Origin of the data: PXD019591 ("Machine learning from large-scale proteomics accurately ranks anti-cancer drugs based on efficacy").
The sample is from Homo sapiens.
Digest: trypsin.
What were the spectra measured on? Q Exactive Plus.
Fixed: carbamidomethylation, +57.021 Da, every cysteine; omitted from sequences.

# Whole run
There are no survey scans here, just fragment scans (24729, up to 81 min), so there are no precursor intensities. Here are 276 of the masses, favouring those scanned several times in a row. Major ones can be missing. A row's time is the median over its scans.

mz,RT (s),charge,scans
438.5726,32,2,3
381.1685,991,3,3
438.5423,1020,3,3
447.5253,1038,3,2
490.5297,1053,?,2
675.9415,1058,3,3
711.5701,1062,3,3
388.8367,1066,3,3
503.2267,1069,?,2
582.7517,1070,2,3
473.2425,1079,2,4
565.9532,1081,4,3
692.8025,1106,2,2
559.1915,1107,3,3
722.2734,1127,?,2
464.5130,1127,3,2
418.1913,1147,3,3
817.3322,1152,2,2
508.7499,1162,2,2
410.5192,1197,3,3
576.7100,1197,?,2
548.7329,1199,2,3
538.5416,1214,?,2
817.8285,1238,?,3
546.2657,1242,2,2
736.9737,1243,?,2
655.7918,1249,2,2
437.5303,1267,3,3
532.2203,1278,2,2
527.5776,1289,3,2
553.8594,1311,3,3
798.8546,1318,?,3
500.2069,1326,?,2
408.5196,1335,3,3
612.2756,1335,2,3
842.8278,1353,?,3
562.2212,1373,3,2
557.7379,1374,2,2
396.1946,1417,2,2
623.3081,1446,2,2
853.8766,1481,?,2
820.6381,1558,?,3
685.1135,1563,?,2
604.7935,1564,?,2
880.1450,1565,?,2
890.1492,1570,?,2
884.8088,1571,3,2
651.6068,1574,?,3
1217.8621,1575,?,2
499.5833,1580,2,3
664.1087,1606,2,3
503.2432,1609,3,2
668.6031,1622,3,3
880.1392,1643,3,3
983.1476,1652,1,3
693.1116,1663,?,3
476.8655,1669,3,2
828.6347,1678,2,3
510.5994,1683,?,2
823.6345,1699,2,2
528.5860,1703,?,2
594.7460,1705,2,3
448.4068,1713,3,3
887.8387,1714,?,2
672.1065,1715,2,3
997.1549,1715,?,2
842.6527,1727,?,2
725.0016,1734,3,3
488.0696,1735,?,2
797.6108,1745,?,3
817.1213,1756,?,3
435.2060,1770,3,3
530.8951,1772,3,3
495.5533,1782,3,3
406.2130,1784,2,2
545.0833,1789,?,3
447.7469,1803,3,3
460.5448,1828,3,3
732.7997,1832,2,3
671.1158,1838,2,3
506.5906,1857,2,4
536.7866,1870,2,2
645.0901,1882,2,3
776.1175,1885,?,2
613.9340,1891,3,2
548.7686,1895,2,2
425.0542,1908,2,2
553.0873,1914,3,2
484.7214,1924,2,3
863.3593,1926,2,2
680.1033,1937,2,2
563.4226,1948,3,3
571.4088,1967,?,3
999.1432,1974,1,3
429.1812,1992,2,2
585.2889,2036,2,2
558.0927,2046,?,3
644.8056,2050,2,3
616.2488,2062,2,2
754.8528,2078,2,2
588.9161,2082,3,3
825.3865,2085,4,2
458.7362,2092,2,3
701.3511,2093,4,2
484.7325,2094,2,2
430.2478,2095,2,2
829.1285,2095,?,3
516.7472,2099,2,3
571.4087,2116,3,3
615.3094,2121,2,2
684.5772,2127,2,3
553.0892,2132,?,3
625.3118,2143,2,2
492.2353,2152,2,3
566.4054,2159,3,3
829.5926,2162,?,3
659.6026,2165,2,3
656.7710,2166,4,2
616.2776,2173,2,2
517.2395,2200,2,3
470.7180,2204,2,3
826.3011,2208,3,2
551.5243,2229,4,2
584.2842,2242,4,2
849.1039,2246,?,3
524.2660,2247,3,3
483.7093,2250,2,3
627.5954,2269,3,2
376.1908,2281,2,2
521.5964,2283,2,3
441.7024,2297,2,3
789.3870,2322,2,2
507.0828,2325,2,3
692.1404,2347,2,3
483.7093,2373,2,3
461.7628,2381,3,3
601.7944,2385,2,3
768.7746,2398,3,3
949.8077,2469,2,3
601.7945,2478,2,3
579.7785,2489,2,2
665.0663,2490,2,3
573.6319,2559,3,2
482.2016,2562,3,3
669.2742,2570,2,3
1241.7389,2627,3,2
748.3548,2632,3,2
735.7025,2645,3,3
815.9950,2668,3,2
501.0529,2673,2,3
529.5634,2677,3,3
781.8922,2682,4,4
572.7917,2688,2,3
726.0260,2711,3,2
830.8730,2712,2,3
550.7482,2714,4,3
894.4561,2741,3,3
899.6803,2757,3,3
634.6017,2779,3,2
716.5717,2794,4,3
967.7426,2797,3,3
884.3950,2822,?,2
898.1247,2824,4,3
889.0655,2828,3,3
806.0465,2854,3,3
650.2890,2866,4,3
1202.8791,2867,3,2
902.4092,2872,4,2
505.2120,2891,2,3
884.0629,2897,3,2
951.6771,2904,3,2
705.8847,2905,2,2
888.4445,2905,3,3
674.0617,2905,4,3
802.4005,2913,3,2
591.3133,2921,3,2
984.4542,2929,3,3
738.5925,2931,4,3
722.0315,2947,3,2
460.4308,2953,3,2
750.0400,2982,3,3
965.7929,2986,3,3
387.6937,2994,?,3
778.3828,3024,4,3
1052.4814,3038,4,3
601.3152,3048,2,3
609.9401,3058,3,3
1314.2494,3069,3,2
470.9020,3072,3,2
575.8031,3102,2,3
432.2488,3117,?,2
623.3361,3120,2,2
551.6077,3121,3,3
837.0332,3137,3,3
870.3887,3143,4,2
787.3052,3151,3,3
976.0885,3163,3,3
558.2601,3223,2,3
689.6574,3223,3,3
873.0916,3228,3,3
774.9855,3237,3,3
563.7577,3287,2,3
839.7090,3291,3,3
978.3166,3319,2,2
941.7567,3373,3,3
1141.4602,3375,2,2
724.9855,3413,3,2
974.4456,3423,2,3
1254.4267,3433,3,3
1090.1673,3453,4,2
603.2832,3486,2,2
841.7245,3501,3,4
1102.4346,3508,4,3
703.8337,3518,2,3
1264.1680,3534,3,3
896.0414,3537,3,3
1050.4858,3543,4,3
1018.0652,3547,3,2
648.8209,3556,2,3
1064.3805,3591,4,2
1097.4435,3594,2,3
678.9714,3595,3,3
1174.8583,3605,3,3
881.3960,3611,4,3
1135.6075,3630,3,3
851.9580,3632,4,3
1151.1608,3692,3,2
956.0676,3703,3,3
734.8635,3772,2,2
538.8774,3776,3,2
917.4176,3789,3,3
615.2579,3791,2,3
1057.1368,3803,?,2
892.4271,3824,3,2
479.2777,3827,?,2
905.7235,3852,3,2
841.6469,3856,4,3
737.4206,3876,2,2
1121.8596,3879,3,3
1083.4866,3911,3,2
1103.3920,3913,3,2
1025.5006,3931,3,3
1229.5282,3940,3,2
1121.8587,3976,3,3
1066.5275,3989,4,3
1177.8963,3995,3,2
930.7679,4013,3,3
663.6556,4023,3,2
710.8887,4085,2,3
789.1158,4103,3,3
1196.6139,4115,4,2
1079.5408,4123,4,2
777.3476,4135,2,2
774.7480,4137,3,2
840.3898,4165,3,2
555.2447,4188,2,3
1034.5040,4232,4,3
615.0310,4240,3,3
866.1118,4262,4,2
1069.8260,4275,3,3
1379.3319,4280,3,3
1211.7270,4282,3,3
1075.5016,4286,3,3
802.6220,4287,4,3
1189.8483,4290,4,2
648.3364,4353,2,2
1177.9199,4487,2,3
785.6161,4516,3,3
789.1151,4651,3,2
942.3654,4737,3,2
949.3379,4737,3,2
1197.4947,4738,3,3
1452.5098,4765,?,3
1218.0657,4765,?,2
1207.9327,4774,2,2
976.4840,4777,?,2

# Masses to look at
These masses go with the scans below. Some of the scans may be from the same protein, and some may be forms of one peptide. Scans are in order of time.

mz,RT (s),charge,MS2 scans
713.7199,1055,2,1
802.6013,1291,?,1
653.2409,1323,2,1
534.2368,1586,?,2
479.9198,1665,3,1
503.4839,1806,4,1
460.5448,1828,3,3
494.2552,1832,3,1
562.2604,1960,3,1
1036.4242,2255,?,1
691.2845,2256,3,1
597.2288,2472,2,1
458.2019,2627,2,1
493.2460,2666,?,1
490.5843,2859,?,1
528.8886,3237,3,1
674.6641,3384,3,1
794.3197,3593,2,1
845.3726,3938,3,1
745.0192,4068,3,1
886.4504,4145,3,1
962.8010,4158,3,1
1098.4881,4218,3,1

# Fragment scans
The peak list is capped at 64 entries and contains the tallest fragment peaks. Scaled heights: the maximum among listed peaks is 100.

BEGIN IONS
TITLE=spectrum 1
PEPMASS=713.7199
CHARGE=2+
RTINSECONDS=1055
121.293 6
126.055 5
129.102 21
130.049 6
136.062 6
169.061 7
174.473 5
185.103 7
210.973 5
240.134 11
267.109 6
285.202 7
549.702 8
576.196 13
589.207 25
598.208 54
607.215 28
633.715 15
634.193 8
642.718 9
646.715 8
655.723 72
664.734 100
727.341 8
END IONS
Proposed peptide: none found

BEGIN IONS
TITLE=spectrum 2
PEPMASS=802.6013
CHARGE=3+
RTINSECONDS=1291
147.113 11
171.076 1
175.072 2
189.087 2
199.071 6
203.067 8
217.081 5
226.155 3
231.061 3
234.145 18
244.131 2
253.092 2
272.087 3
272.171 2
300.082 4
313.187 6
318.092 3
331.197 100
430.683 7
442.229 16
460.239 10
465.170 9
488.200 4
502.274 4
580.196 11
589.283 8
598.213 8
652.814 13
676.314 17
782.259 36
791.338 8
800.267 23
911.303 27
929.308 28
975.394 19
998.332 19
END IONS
Proposed peptide: ESEHDSDESSDDDS[Phospho]DSEEPSK (85%); or ESEHDSDESS[Phospho]DDDSDSEEPSK (5%)
The fragments leave the site open.
From: Receptor-type tyrosine-protein phosphatase C (PTPRC, P08575)
Identified fragments, assuming the first:
147.113,y1+
234.145,y2+
331.197,y3+
460.239,y4+
589.283,y5+
676.314,y6+
791.338,y7+
217.081,b2+
598.213,b5+
800.267,b7+
929.308,b8+
313.187,y3-H2O+
442.229,y4-H2O+
430.683,y8-H3PO4++
975.394,y9-H3PO4+
488.200,y9-H3PO4++
199.071,b2-H2O+
465.170,b4-H2O+
580.196,b5-H2O+
782.259,b7-H2O+
911.303,b8-H2O+
998.332,b9-H2O+
189.087,a2+
175.072,int(SS)
203.067,int(DS)
231.061,int(DD)
253.092,int(HD)
300.082,int(DSD-H2O)
318.092,int(DSD)

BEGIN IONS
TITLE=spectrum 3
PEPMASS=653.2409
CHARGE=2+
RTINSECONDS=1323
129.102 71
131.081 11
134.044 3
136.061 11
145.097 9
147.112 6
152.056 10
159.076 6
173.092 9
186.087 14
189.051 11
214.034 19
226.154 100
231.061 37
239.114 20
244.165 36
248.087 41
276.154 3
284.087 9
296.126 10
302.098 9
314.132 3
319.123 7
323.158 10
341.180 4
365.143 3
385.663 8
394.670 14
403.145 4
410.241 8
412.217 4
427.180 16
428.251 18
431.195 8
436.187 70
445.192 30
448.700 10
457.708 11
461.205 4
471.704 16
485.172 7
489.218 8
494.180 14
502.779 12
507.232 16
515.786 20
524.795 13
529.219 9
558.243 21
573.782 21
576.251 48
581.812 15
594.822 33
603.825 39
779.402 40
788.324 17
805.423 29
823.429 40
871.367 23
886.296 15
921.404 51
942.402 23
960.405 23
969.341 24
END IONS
Proposed peptide: HTGPNS[Phospho]PDTAND (99%)
From: Heterogeneous nuclear ribonucleoprotein H (HNRNPH1, P31943) (or a close relative)
Identified fragments:
134.044,y1+
248.087,y2+
319.123,y3+
239.114,b2+
507.232,b5+
886.296,b8+
494.180,b9++
231.061,y2-NH3+
302.098,y3-NH3+
403.145,y4-NH3+
489.218,b5-H2O+
576.251,b6-H3PO4+
788.324,b8-H3PO4+
394.670,b8-H3PO4++
969.341,b9-H2O+
445.192,b9-H3PO4++
485.172,b9-H2O++
960.405,b10-H3PO4+
314.132,int(PDT)

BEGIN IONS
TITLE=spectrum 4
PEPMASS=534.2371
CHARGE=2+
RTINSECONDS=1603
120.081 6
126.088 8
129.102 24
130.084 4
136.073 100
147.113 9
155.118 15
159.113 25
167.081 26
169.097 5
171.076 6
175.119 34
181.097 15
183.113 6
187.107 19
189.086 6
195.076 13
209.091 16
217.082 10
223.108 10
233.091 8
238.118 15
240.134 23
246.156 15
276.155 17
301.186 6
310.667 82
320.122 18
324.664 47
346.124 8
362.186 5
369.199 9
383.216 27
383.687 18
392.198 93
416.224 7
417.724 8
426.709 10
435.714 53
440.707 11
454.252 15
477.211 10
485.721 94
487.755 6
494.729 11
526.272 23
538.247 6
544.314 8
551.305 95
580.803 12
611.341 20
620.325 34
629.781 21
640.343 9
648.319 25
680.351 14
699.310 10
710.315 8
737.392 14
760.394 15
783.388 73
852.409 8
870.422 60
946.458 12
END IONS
Proposed peptide: VSYS[Phospho]PAHAR (99%)
From: Endothelial transcription factor GATA-2 (GATA2, P23769)
Identified fragments:
175.119,y1+
246.156,y2+
383.216,y3+
454.252,y4+
551.305,y5+
276.155,y5++
187.107,b2+
620.325,y6-H3PO4+
310.667,y6-H3PO4++
783.388,y7-H3PO4+
392.198,y7-H3PO4++
870.422,y8-H3PO4+
435.714,y8-H3PO4++
169.097,b2-H2O+
159.113,a2+

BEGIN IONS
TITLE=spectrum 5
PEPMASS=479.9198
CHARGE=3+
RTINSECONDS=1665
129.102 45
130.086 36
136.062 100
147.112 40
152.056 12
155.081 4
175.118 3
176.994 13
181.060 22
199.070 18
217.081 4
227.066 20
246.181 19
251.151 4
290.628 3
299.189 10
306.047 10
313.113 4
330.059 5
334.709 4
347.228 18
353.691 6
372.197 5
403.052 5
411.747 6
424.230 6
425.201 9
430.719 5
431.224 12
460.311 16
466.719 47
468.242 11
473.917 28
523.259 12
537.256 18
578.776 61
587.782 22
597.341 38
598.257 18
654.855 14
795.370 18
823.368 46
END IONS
Proposed peptide: EDSQRPGAHLTVK (99%)
From: Heterogeneous nuclear ribonucleoprotein A1 (HNRNPA1, P09651) (or a close relative)
Identified fragments:
147.112,y1+
246.181,y2+
347.228,y3+
460.311,y4+
299.189,y5++
334.709,y6++
411.747,y8++
597.341,y11++
654.855,y12++
129.102,y1-H2O+
130.086,y1-NH3+
227.066,b2-H2O+
598.257,b5-H2O+
823.368,b8-H2O+
537.256,b10-H2O++
587.782,b11-H2O++
217.081,a2+
473.917,precursor-H2O+++
155.081,int(PG)
251.151,int(HL)
372.197,int(SQR)

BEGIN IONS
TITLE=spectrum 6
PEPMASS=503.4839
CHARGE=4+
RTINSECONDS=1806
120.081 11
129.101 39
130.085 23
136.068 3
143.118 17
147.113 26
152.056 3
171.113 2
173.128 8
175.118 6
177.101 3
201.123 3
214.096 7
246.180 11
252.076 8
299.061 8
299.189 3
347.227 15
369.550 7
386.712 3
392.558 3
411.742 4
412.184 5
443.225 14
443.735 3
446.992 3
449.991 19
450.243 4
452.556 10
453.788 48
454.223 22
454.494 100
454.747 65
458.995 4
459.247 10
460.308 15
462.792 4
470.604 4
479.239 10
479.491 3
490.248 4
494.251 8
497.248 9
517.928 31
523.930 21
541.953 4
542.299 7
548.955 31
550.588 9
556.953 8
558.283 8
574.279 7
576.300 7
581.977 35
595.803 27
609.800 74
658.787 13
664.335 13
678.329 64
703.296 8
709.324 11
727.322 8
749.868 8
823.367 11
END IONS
Against scan 5, the neutral mass is about 573.17 Da heavier. Recurring here: scan 5's y1+, y2+, y3+, y4+, y5++ and y8++.
Proposed peptide: AVS[Phospho]REDS[Phospho]QRPGAHLTVK (90%)
From: Heterogeneous nuclear ribonucleoprotein A1 (HNRNPA1, P09651) (or a close relative)
Identified fragments:
147.113,y1+
246.180,y2+
347.227,y3+
460.308,y4+
299.189,y5++
411.742,y8++
369.550,y10+++
171.113,b2+
129.101,y1-H2O+
130.085,y1-NH3+
658.787,b12-H3PO4++
727.322,b13-H3PO4++
143.118,a2+

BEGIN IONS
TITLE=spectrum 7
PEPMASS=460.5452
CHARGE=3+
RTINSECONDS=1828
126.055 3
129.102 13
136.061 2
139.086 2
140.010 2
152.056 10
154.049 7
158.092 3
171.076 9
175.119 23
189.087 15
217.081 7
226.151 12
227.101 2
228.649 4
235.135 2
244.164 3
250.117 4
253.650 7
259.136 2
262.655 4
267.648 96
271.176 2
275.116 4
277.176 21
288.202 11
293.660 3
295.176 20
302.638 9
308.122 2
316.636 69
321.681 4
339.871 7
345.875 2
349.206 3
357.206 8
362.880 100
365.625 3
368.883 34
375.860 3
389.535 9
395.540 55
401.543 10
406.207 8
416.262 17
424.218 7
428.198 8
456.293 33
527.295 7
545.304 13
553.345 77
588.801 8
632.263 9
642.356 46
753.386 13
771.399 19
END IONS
Proposed peptide: SES[Phospho]PKEPEQLR (95%)
From: Heterogeneous nuclear ribonucleoprotein A1 (HNRNPA1, P09651) (or a close relative)
Identified fragments:
175.119,y1+
288.202,y2+
416.262,y3+
545.304,y4+
642.356,y5+
321.681,y5++
771.399,y6+
217.081,b2+
158.092,y1-NH3+
271.176,y2-NH3+
527.295,y4-H2O+
753.386,y6-H2O+
189.087,a2+

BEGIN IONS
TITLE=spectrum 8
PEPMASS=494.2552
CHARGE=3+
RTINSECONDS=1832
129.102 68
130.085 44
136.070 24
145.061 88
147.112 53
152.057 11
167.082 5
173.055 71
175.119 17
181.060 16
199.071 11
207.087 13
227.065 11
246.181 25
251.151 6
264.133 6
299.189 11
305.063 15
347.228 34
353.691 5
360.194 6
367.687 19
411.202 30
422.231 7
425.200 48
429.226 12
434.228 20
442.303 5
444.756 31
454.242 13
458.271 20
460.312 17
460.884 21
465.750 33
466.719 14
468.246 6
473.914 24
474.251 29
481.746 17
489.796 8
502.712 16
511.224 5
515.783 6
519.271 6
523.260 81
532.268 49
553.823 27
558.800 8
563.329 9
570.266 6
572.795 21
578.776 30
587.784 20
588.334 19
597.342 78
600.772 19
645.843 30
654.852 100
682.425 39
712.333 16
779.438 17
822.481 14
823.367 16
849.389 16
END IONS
Compared with scan 5, the neutral mass is about 43.01 Da heavier. The peaks in common include scan 5's y1+, y2+, y3+, y4+, y5++, y11++ and y12++.
Proposed peptide: [Carbamyl]-EDSQRPGAHLTVK (90%)
From: Heterogeneous nuclear ribonucleoprotein A1 (HNRNPA1, P09651) (or a close relative)
Identified fragments:
147.112,y1+
246.181,y2+
347.228,y3+
460.312,y4+
299.189,y5++
822.481,y8+
489.796,y9++
553.823,y10++
597.342,y11++
654.852,y12++
173.055,b1+
511.224,b9++
129.102,y1-H2O+
130.085,y1-NH3+
442.303,y4-H2O+
588.334,y11-H2O++
645.843,y12-H2O++
502.712,b9-NH3++
145.061,a1+
251.151,int(HL)

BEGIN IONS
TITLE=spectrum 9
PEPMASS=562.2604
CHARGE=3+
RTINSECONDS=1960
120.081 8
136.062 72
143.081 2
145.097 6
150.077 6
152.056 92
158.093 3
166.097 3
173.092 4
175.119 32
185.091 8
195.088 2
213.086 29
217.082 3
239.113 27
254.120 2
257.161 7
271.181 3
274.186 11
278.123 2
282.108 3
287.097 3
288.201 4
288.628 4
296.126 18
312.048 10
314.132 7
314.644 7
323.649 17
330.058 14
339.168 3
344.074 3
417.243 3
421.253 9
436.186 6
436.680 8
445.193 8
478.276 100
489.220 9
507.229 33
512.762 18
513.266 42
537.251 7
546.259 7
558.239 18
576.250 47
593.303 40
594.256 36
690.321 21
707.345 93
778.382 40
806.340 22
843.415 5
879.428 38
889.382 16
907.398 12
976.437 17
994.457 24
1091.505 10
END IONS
Proposed peptide: HTGPNSPDTANDGFVR (99%)
From: Heterogeneous nuclear ribonucleoprotein H (HNRNPH1, P31943) (or a close relative)
Identified fragments:
175.119,y1+
274.186,y2+
421.253,y3+
478.276,y4+
593.303,y5+
707.345,y6+
778.382,y7+
879.428,y8+
994.457,y9+
1091.505,y10+
546.259,y10++
239.113,b2+
507.229,b5+
254.120,b5++
594.256,b6+
806.340,b8+
158.093,y1-NH3+
257.161,y2-NH3+
690.321,y6-NH3+
976.437,y9-H2O+
537.251,y10-H2O++
278.123,b3-H2O+
489.220,b5-H2O+
576.250,b6-H2O+
288.628,b6-H2O++
889.382,b9-H2O+
445.193,b9-H2O++
145.097,int(TA-CO)
173.092,int(TA)
185.091,int(SP)
213.086,int(PD)
217.082,int(DT)
287.097,int(NDG)
296.126,int(PDT-H2O)
314.132,int(PDT)
120.081,F immonium

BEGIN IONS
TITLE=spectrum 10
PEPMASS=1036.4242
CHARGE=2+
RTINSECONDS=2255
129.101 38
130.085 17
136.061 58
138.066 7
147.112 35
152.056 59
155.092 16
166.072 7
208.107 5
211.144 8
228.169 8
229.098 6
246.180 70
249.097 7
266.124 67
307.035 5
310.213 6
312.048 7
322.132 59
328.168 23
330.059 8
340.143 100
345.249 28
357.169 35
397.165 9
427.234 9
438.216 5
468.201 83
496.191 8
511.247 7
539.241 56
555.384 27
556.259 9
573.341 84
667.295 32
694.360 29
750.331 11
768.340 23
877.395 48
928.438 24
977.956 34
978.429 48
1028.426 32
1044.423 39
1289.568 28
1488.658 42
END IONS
Proposed peptide: AMHQAQTMEGCSS[Phospho]PMVVK (85%); or AMHQAQTMEGCS[Phospho]SPMVVK (15%)
The fragments leave the site open.
From: Isoform 4 of CUGBP Elav-like family member 1 (CELF1, Q92879-4) (or a close relative)
Identified fragments, assuming the first:
147.112,y1+
246.180,y2+
345.249,y3+
573.341,y5+
1044.423,y9+
340.143,b3+
468.201,b4+
539.241,b5+
667.295,b6+
768.340,b7+
1028.426,b9+
129.101,y1-H2O+
130.085,y1-NH3+
228.169,y2-H2O+
322.132,b3-H2O+
750.331,b7-H2O+
511.247,a5+
229.098,int(PM)
266.124,int(HQ)
328.168,int(PMV)
397.165,int(MHQ)
427.234,int(PMVV)

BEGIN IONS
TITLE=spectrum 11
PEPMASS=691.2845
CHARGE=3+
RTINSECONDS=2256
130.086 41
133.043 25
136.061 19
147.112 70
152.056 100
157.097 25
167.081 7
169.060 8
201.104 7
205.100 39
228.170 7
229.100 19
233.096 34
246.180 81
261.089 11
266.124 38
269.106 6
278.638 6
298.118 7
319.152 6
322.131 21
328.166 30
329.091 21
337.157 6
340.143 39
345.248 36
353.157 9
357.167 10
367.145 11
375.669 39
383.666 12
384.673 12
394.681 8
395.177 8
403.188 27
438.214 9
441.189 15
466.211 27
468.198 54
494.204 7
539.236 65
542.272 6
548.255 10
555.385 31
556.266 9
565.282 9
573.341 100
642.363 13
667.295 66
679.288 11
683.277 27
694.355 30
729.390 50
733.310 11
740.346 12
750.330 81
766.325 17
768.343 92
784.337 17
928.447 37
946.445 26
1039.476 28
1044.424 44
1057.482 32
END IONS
The same neutral mass as scan 10, in a different charge state and at about the same time. Recurring here: scan 10's b5+, b6+, b7+, y1+, y2+, y3+, y5+ and y9+.
Proposed peptide: AMHQAQTMEGCSS[Phospho]PMVVK (95%)
From: Isoform 4 of CUGBP Elav-like family member 1 (CELF1, Q92879-4) (or a close relative)
Identified fragments:
147.112,y1+
246.180,y2+
345.248,y3+
573.341,y5+
740.346,y6+
494.204,y8++
1044.424,y9+
340.143,b3+
468.198,b4+
539.236,b5+
667.295,b6+
768.343,b7+
384.673,b7++
130.086,y1-NH3+
228.170,y2-H2O+
642.363,y6-H3PO4+
729.390,y7-H3PO4+
946.445,y9-H3PO4+
322.131,b3-H2O+
750.330,b7-H2O+
375.669,b7-H2O++
441.189,b8-H2O++
201.104,int(PM-CO)
205.100,int(TM-CO)
229.100,int(PM)
233.096,int(TM)
261.089,int(ME)
266.124,int(HQ)
269.106,int(MH)
328.166,int(PMV)
133.043,C(cam) immonium

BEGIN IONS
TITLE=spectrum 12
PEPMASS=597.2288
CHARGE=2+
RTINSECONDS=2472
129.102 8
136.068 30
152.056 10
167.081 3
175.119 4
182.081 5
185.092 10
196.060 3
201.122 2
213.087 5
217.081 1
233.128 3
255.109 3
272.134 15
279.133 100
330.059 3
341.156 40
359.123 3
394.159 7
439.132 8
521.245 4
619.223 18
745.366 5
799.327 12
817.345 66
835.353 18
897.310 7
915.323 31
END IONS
Proposed peptide: none found

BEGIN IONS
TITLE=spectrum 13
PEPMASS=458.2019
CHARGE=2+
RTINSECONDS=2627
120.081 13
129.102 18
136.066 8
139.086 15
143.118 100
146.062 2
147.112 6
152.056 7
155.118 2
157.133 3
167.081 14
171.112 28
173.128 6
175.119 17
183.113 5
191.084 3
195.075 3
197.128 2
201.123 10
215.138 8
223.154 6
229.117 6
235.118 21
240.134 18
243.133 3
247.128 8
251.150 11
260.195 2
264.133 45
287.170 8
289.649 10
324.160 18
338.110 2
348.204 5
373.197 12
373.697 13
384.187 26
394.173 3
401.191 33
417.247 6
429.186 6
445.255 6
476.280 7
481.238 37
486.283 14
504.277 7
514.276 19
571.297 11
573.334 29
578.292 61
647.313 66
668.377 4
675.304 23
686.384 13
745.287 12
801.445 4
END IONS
Proposed peptide: AVS[Phospho]PPHLD (99%)
From: Protein PML (PML, P29590)
Identified fragments:
247.128,y2+
384.187,y3+
481.238,y4+
578.292,y5+
289.649,y5++
745.287,y6+
171.112,b2+
338.110,b3+
229.117,y2-H2O+
647.313,y6-H3PO4+
324.160,y6-H3PO4++
373.697,y7-H3PO4++
240.134,b3-H3PO4+
571.297,b6-H3PO4+
143.118,a2+
223.154,int(HL-CO)
235.118,int(PH)
251.150,int(HL)
348.204,int(PHL)
445.255,int(PPHL)

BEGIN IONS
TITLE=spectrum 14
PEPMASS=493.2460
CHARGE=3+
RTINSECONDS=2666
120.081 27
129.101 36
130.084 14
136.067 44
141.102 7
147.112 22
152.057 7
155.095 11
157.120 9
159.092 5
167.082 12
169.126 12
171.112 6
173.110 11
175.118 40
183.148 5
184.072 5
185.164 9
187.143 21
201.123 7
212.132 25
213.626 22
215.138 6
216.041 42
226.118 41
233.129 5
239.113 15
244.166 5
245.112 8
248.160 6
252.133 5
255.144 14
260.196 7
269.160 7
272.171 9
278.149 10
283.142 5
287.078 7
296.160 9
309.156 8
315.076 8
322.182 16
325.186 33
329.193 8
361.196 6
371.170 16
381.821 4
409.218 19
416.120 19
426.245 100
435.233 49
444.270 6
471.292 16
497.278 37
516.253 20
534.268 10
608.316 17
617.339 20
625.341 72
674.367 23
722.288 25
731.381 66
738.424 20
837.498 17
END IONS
Proposed peptide: YAT[Phospho]PQVIQAPGPR (75%); or Y[Phospho]ATPQVIQAPGPR (20%)
The fragments leave the site open.
From: Activated CDC42 kinase 1 (TNK2, Q07912)
Identified fragments, assuming the first:
175.118,y1+
272.171,y2+
329.193,y3+
426.245,y4+
213.626,y4++
497.278,y5+
625.341,y6+
738.424,y7+
837.498,y8+
416.120,b3+
255.144,y2-NH3+
409.218,y4-NH3+
608.316,y6-NH3+
722.288,b6-H2O+
226.118,int(APG)
252.133,int(PGP)
325.186,int(PQV)

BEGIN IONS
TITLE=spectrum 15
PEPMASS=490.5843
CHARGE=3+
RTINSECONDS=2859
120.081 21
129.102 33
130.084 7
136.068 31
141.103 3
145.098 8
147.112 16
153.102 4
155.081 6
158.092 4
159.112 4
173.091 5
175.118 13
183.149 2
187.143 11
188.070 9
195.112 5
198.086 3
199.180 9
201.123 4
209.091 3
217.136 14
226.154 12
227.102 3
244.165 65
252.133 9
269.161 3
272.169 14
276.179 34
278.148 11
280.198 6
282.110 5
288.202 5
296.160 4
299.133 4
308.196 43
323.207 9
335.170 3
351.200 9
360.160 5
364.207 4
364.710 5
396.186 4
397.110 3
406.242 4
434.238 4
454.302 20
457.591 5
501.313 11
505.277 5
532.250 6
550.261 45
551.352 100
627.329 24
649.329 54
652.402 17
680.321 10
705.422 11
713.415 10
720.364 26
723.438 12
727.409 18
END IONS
Proposed peptide: S[Phospho]QTPPGVATPPIPK (60%); or SQT[Phospho]PPGVATPPIPK (40%)
The fragments leave the site open.
From: Mediator of RNA polymerase II transcription subunit 1 (MED1, Q15648)
Identified fragments, assuming the first:
147.112,y1+
244.165,y2+
454.302,y4+
551.352,y5+
276.179,y5++
652.402,y6+
723.438,y7+
397.110,b3+
129.102,y1-H2O+
130.084,y1-NH3+
226.154,y2-H2O+
705.422,y7-H2O+
198.086,b2-H3PO4+
299.133,b3-H3PO4+
396.186,b4-H3PO4+
550.261,b6-H3PO4+
649.329,b7-H3PO4+
720.364,b8-H3PO4+
145.098,int(AT-CO)
155.081,int(PG)
173.091,int(AT)
195.112,int(PP)
252.133,int(PPG)
278.148,int(TPP-H2O)
296.160,int(TPP)
308.196,int(PPI)
351.200,int(PPGV)

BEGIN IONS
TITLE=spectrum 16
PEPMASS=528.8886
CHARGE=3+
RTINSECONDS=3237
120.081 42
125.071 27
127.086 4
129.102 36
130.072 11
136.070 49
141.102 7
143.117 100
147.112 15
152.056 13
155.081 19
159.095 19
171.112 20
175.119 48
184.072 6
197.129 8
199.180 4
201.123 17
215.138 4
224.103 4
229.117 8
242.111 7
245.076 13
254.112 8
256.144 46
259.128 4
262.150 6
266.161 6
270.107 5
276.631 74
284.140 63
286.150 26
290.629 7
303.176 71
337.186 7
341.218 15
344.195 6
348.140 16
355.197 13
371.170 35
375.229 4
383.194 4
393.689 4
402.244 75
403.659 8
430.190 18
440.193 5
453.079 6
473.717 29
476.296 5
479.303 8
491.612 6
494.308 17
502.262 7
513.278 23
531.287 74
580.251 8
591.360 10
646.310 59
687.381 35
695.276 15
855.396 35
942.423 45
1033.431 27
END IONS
Proposed peptide: GLPWSCS[Phospho]ADEVQR (80%); or GLPWS[Phospho]CSADEVQR (15%)
The fragments leave the site open.
From: Heterogeneous nuclear ribonucleoprotein H (HNRNPH1, P31943)
Identified fragments, assuming the first:
175.119,y1+
303.176,y2+
402.244,y3+
531.287,y4+
646.310,y5+
171.112,b2+
286.150,y2-NH3+
513.278,y4-H2O+
393.689,y7-H3PO4++
1033.431,y9-H3PO4+
143.117,a2+
371.170,int(PWS)

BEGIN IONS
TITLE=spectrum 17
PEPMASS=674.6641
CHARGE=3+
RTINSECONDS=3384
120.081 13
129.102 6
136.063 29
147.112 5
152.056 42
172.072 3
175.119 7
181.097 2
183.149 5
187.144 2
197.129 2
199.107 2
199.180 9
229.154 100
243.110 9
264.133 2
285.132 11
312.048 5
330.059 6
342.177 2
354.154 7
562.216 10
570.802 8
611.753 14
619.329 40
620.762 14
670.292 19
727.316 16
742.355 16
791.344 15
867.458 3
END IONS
Proposed peptide: FHS[Phospho]PHQEPTVVNQIVPL (85%)
From: Poly(A) RNA polymerase GLD2 (TENT2, Q6PIY7)
Identified fragments:
229.154,y2+
285.132,b2+
620.762,b10++
670.292,b11++
727.316,b12++
791.344,b13++
354.154,b3-H3PO4+
562.216,b9-H2O++
611.753,b10-H2O++
742.355,b13-H3PO4++
181.097,int(PT-H2O)
197.129,int(VP)
199.107,int(PT)
243.110,int(NQ)
342.177,int(VNQ)
120.081,F immonium

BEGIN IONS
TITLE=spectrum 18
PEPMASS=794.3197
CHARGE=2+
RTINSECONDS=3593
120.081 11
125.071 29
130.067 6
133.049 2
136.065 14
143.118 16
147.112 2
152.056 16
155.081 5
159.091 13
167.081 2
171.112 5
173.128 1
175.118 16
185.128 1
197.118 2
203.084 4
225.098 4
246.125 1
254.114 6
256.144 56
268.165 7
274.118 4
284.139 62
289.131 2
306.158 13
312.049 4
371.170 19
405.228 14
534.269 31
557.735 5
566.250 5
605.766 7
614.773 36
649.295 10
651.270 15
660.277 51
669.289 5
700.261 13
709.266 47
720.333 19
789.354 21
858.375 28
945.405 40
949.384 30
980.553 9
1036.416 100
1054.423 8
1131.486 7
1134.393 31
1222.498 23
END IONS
Proposed peptide: GLPWSCS[Phospho]ADEVMR (99%)
From: Heterogeneous nuclear ribonucleoprotein H2 (HNRNPH2, P55795)
Identified fragments:
175.118,y1+
306.158,y2+
405.228,y3+
534.269,y4+
649.295,y5+
720.333,y6+
1134.393,y9+
709.266,y11++
171.112,b2+
268.165,b3+
289.131,y2-NH3+
789.354,y7-H3PO4+
949.384,y8-H3PO4+
1036.416,y9-H3PO4+
1222.498,y10-H3PO4+
660.277,y11-H3PO4++
700.261,y11-H2O++
143.118,a2+
246.125,int(WS-CO)
256.144,int(PW-CO)
274.118,int(WS)
284.139,int(PW)
371.170,int(PWS)
159.091,W immonium

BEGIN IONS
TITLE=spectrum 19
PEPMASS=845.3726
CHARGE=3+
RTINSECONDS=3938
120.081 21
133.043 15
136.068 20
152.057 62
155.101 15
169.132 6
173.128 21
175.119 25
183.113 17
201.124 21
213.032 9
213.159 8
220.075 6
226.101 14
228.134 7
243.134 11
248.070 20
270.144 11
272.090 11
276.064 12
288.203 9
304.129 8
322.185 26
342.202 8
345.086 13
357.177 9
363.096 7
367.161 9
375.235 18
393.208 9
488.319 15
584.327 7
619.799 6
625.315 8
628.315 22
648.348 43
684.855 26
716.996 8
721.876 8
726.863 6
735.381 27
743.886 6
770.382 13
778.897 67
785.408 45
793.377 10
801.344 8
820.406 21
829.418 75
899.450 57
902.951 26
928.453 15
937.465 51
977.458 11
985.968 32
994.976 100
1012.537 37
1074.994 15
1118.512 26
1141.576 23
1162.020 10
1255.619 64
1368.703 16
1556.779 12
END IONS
Proposed peptide: LSSCDS[Phospho]FTSTINELNHCLSLR (99%)
From: Bifunctional glutamate/proline--tRNA ligase (EPRS1, P07814)
Identified fragments:
175.119,y1+
288.203,y2+
375.235,y3+
488.319,y4+
648.348,y5+
785.408,y6+
393.208,y6++
899.450,y7+
1012.537,y8+
1141.576,y9+
1255.619,y10+
628.315,y10++
1368.703,y11+
684.855,y11++
735.381,y12++
1556.779,y13+
778.897,y13++
829.418,y14++
902.951,y15++
201.124,b2+
619.799,y10-NH3++
726.863,y12-NH3++
770.382,y13-NH3++
937.465,y16-H3PO4++
994.976,y17-H3PO4++
1074.994,y18-H3PO4++
1118.512,y19-H3PO4++
1162.020,y20-H3PO4++
183.113,b2-H2O+
270.144,b3-H2O+
173.128,a2+
220.075,int(SC-CO)
228.134,int(IN)
243.134,int(EL)
248.070,int(SC)
276.064,int(CD)
345.086,int(SCD-H2O)
357.177,int(INE)
363.096,int(SCD)
120.081,F immonium
133.043,C(cam) immonium

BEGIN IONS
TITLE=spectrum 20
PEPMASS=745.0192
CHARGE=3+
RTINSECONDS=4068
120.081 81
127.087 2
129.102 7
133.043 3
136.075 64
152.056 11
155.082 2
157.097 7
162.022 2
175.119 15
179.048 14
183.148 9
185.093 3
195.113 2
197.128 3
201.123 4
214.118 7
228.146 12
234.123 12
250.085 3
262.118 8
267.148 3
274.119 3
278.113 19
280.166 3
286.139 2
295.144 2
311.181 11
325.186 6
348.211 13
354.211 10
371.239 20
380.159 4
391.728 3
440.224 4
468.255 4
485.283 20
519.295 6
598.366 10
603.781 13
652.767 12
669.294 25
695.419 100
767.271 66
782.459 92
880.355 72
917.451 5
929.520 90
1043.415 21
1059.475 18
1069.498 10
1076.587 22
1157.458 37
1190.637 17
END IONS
Proposed peptide: RAT[Phospho]ENDIYNFFSPLNPVR (99%)
From: Heterogeneous nuclear ribonucleoprotein H (HNRNPH1, P31943)
Identified fragments:
175.119,y1+
371.239,y3+
485.283,y4+
598.366,y5+
695.419,y6+
348.211,y6++
782.459,y7+
391.728,y7++
929.520,y8+
1076.587,y9+
1190.637,y10+
228.146,b2+
767.271,b6+
880.355,b7+
1043.415,b8+
1157.458,b9+
652.767,b10++
354.211,y3-NH3+
468.255,y4-NH3+
311.181,b3-H3PO4+
440.224,b4-H3PO4+
669.294,b6-H3PO4+
1059.475,b9-H3PO4+
603.781,b10-H3PO4++
157.097,int(SP-CO)
185.093,int(SP)
197.128,int(PV)
234.123,int(NF-CO)
262.118,int(NF)
267.148,int(FF-CO)
278.113,int(YN)
295.144,int(FF)
325.186,int(PLN)
120.081,F immonium
136.075,Y immonium

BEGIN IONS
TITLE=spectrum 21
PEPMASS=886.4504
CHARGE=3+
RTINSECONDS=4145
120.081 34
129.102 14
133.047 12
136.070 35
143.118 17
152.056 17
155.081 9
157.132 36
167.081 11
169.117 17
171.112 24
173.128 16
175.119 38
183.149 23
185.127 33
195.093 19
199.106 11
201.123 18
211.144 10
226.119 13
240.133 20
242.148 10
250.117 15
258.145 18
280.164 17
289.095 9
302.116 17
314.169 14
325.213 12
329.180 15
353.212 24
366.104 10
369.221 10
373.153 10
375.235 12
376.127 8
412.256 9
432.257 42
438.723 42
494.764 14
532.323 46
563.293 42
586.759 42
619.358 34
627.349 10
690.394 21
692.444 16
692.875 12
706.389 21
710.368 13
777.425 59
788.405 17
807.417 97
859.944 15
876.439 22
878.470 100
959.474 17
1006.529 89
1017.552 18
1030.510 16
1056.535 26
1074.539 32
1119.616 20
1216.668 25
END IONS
Proposed peptide: AVSLQQLTYGNVS[Phospho]PIQTSASPLFR (95%)
From: Poly(A) RNA polymerase GLD2 (TENT2, Q6PIY7)
Identified fragments:
175.119,y1+
532.323,y4+
619.358,y5+
690.394,y6+
777.425,y7+
878.470,y8+
1006.529,y9+
1119.616,y10+
1216.668,y11+
171.112,b2+
258.145,b3+
627.349,b6+
494.764,y9-H2O++
692.875,y13-H3PO4++
859.944,y16-H3PO4++
240.133,b3-H2O+
143.118,a2+
173.128,int(SL-CO)
183.149,int(PI-CO)
201.123,int(SL)
211.144,int(PI)
242.148,int(LQ)
329.180,int(SLQ)
120.081,F immonium

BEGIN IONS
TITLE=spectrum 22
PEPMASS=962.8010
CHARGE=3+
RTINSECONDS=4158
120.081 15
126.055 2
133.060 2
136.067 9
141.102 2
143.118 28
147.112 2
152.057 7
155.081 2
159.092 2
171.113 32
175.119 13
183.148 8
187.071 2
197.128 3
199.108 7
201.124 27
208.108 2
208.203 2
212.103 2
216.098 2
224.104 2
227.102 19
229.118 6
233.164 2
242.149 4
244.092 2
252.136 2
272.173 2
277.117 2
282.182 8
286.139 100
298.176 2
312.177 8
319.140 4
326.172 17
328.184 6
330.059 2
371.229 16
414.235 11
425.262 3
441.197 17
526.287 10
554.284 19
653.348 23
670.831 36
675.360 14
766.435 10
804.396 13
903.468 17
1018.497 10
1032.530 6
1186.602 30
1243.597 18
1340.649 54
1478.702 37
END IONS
Proposed peptide: GLDIPEVDLVIQSS[Phospho]PPQDVESYIHR (70%); or GLDIPEVDLVIQS[Phospho]SPPQDVESYIHR (15%)
The fragments leave the site open.
From: ATP-dependent RNA helicase DDX50 (DDX50, Q9BQ39)
Identified fragments, assuming the first:
175.119,y1+
312.177,y2+
425.262,y3+
675.360,y5+
804.396,y6+
903.468,y7+
1018.497,y8+
1243.597,y10+
1340.649,y11+
670.831,y11++
171.113,b2+
286.139,b3+
143.118,a2+
199.108,int(PE-CO)
201.124,int(LD-CO)
216.098,int(QS)
227.102,int(PE)
229.118,int(LD)
242.149,int(IQ)
244.092,int(QD)
326.172,int(DIP)
328.184,int(VDL)
441.197,int(PEVD)
554.284,int(PEVDL)
653.348,int(PEVDLV)

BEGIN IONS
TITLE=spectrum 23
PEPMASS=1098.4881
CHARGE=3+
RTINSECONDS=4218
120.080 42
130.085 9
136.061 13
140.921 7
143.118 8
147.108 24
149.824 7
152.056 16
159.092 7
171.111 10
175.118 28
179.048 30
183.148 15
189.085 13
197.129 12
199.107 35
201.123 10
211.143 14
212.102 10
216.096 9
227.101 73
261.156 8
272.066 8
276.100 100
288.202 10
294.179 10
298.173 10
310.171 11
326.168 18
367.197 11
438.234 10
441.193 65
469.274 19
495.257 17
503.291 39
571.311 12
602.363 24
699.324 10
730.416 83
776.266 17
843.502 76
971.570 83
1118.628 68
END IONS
Proposed peptide: TSDDGGDS[Phospho]PEHDTDIPEVDLFQLQVNTLR (75%); or TSDDGGDSPEHDT[Phospho]DIPEVDLFQLQVNTLR (10%)
The fragments leave the site open.
From: Histone deacetylase complex subunit SAP30L (SAP30L, Q9HAJ7)
Identified fragments, assuming the first:
175.118,y1+
288.202,y2+
503.291,y4+
602.363,y5+
730.416,y6+
843.502,y7+
971.570,y8+
1118.628,y9+
189.085,b2+
183.148,int(IP-CO)
199.107,int(PE-CO)
211.143,int(IP)
216.096,int(NT)
227.101,int(PE)
261.156,int(LF)
326.168,int(DIP)
441.193,int(PEVD)
469.274,int(QLQV)
120.080,F immonium

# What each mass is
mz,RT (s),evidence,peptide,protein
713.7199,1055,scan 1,no label,-
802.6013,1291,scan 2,ESEHDSDESSDDDS[Phospho]DSEEPSK (site uncertain),PTPRC
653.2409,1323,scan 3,HTGPNS[Phospho]PDTAND,HNRNPH1 (or a close relative)
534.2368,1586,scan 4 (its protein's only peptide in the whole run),VSYS[Phospho]PAHAR,GATA2 (rests on one peptide)
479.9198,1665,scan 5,EDSQRPGAHLTVK,HNRNPA1 (or a close relative)
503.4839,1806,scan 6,AVS[Phospho]REDS[Phospho]QRPGAHLTVK,HNRNPA1 (or a close relative)
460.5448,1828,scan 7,SES[Phospho]PKEPEQLR,HNRNPA1 (or a close relative)
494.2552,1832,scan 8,[Carbamyl]-EDSQRPGAHLTVK,HNRNPA1 (or a close relative)
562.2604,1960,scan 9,HTGPNSPDTANDGFVR,HNRNPH1 (or a close relative)
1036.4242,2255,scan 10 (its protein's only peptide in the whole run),AMHQAQTMEGCSS[Phospho]PMVVK (site uncertain),CELF1 (or a close relative) (rests on one peptide)
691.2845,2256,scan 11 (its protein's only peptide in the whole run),AMHQAQTMEGCSS[Phospho]PMVVK,CELF1 (or a close relative) (rests on one peptide)
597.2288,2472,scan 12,no label,-
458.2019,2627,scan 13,AVS[Phospho]PPHLD,PML
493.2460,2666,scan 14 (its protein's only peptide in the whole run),YAT[Phospho]PQVIQAPGPR (site uncertain),TNK2 (rests on one peptide)
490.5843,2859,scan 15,S[Phospho]QTPPGVATPPIPK (site uncertain),MED1
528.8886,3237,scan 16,GLPWSCS[Phospho]ADEVQR (site uncertain),HNRNPH1
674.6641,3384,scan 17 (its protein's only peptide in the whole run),FHS[Phospho]PHQEPTVVNQIVPL,TENT2 (rests on one peptide)
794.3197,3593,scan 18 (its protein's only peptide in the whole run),GLPWSCS[Phospho]ADEVMR,HNRNPH2 (rests on one peptide)
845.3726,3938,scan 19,LSSCDS[Phospho]FTSTINELNHCLSLR,EPRS1
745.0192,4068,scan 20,RAT[Phospho]ENDIYNFFSPLNPVR,HNRNPH1
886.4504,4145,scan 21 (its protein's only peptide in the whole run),AVSLQQLTYGNVS[Phospho]PIQTSASPLFR,TENT2 (rests on one peptide)
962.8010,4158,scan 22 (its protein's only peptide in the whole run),GLDIPEVDLVIQSS[Phospho]PPQDVESYIHR (site uncertain),DDX50 (rests on one peptide)
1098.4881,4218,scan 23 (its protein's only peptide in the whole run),TSDDGGDS[Phospho]PEHDTDIPEVDLFQLQVNTLR (site uncertain),SAP30L (rests on one peptide)

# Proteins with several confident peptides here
- Scans 3, 9, 16 and 20: 4 peptides of Heterogeneous nuclear ribonucleoprotein H (HNRNPH1, P31943). These scans cover residues 17-29, 99-114 and 299-316 of its 449 residues. 2 of the peptides could also come from a close relative.
- Scans 5, 6, 7 and 8: 3 peptides of Heterogeneous nuclear ribonucleoprotein A1 (HNRNPA1, P09651). These scans cover residues 4-14 and 89-105 of its 372 residues. Each could also come from a close relative.
- Scans 17 and 21: 2 peptides of Poly(A) RNA polymerase GLD2 (TENT2, Q6PIY7). These scans cover residues 50-73 and 93-109 of its 484 residues.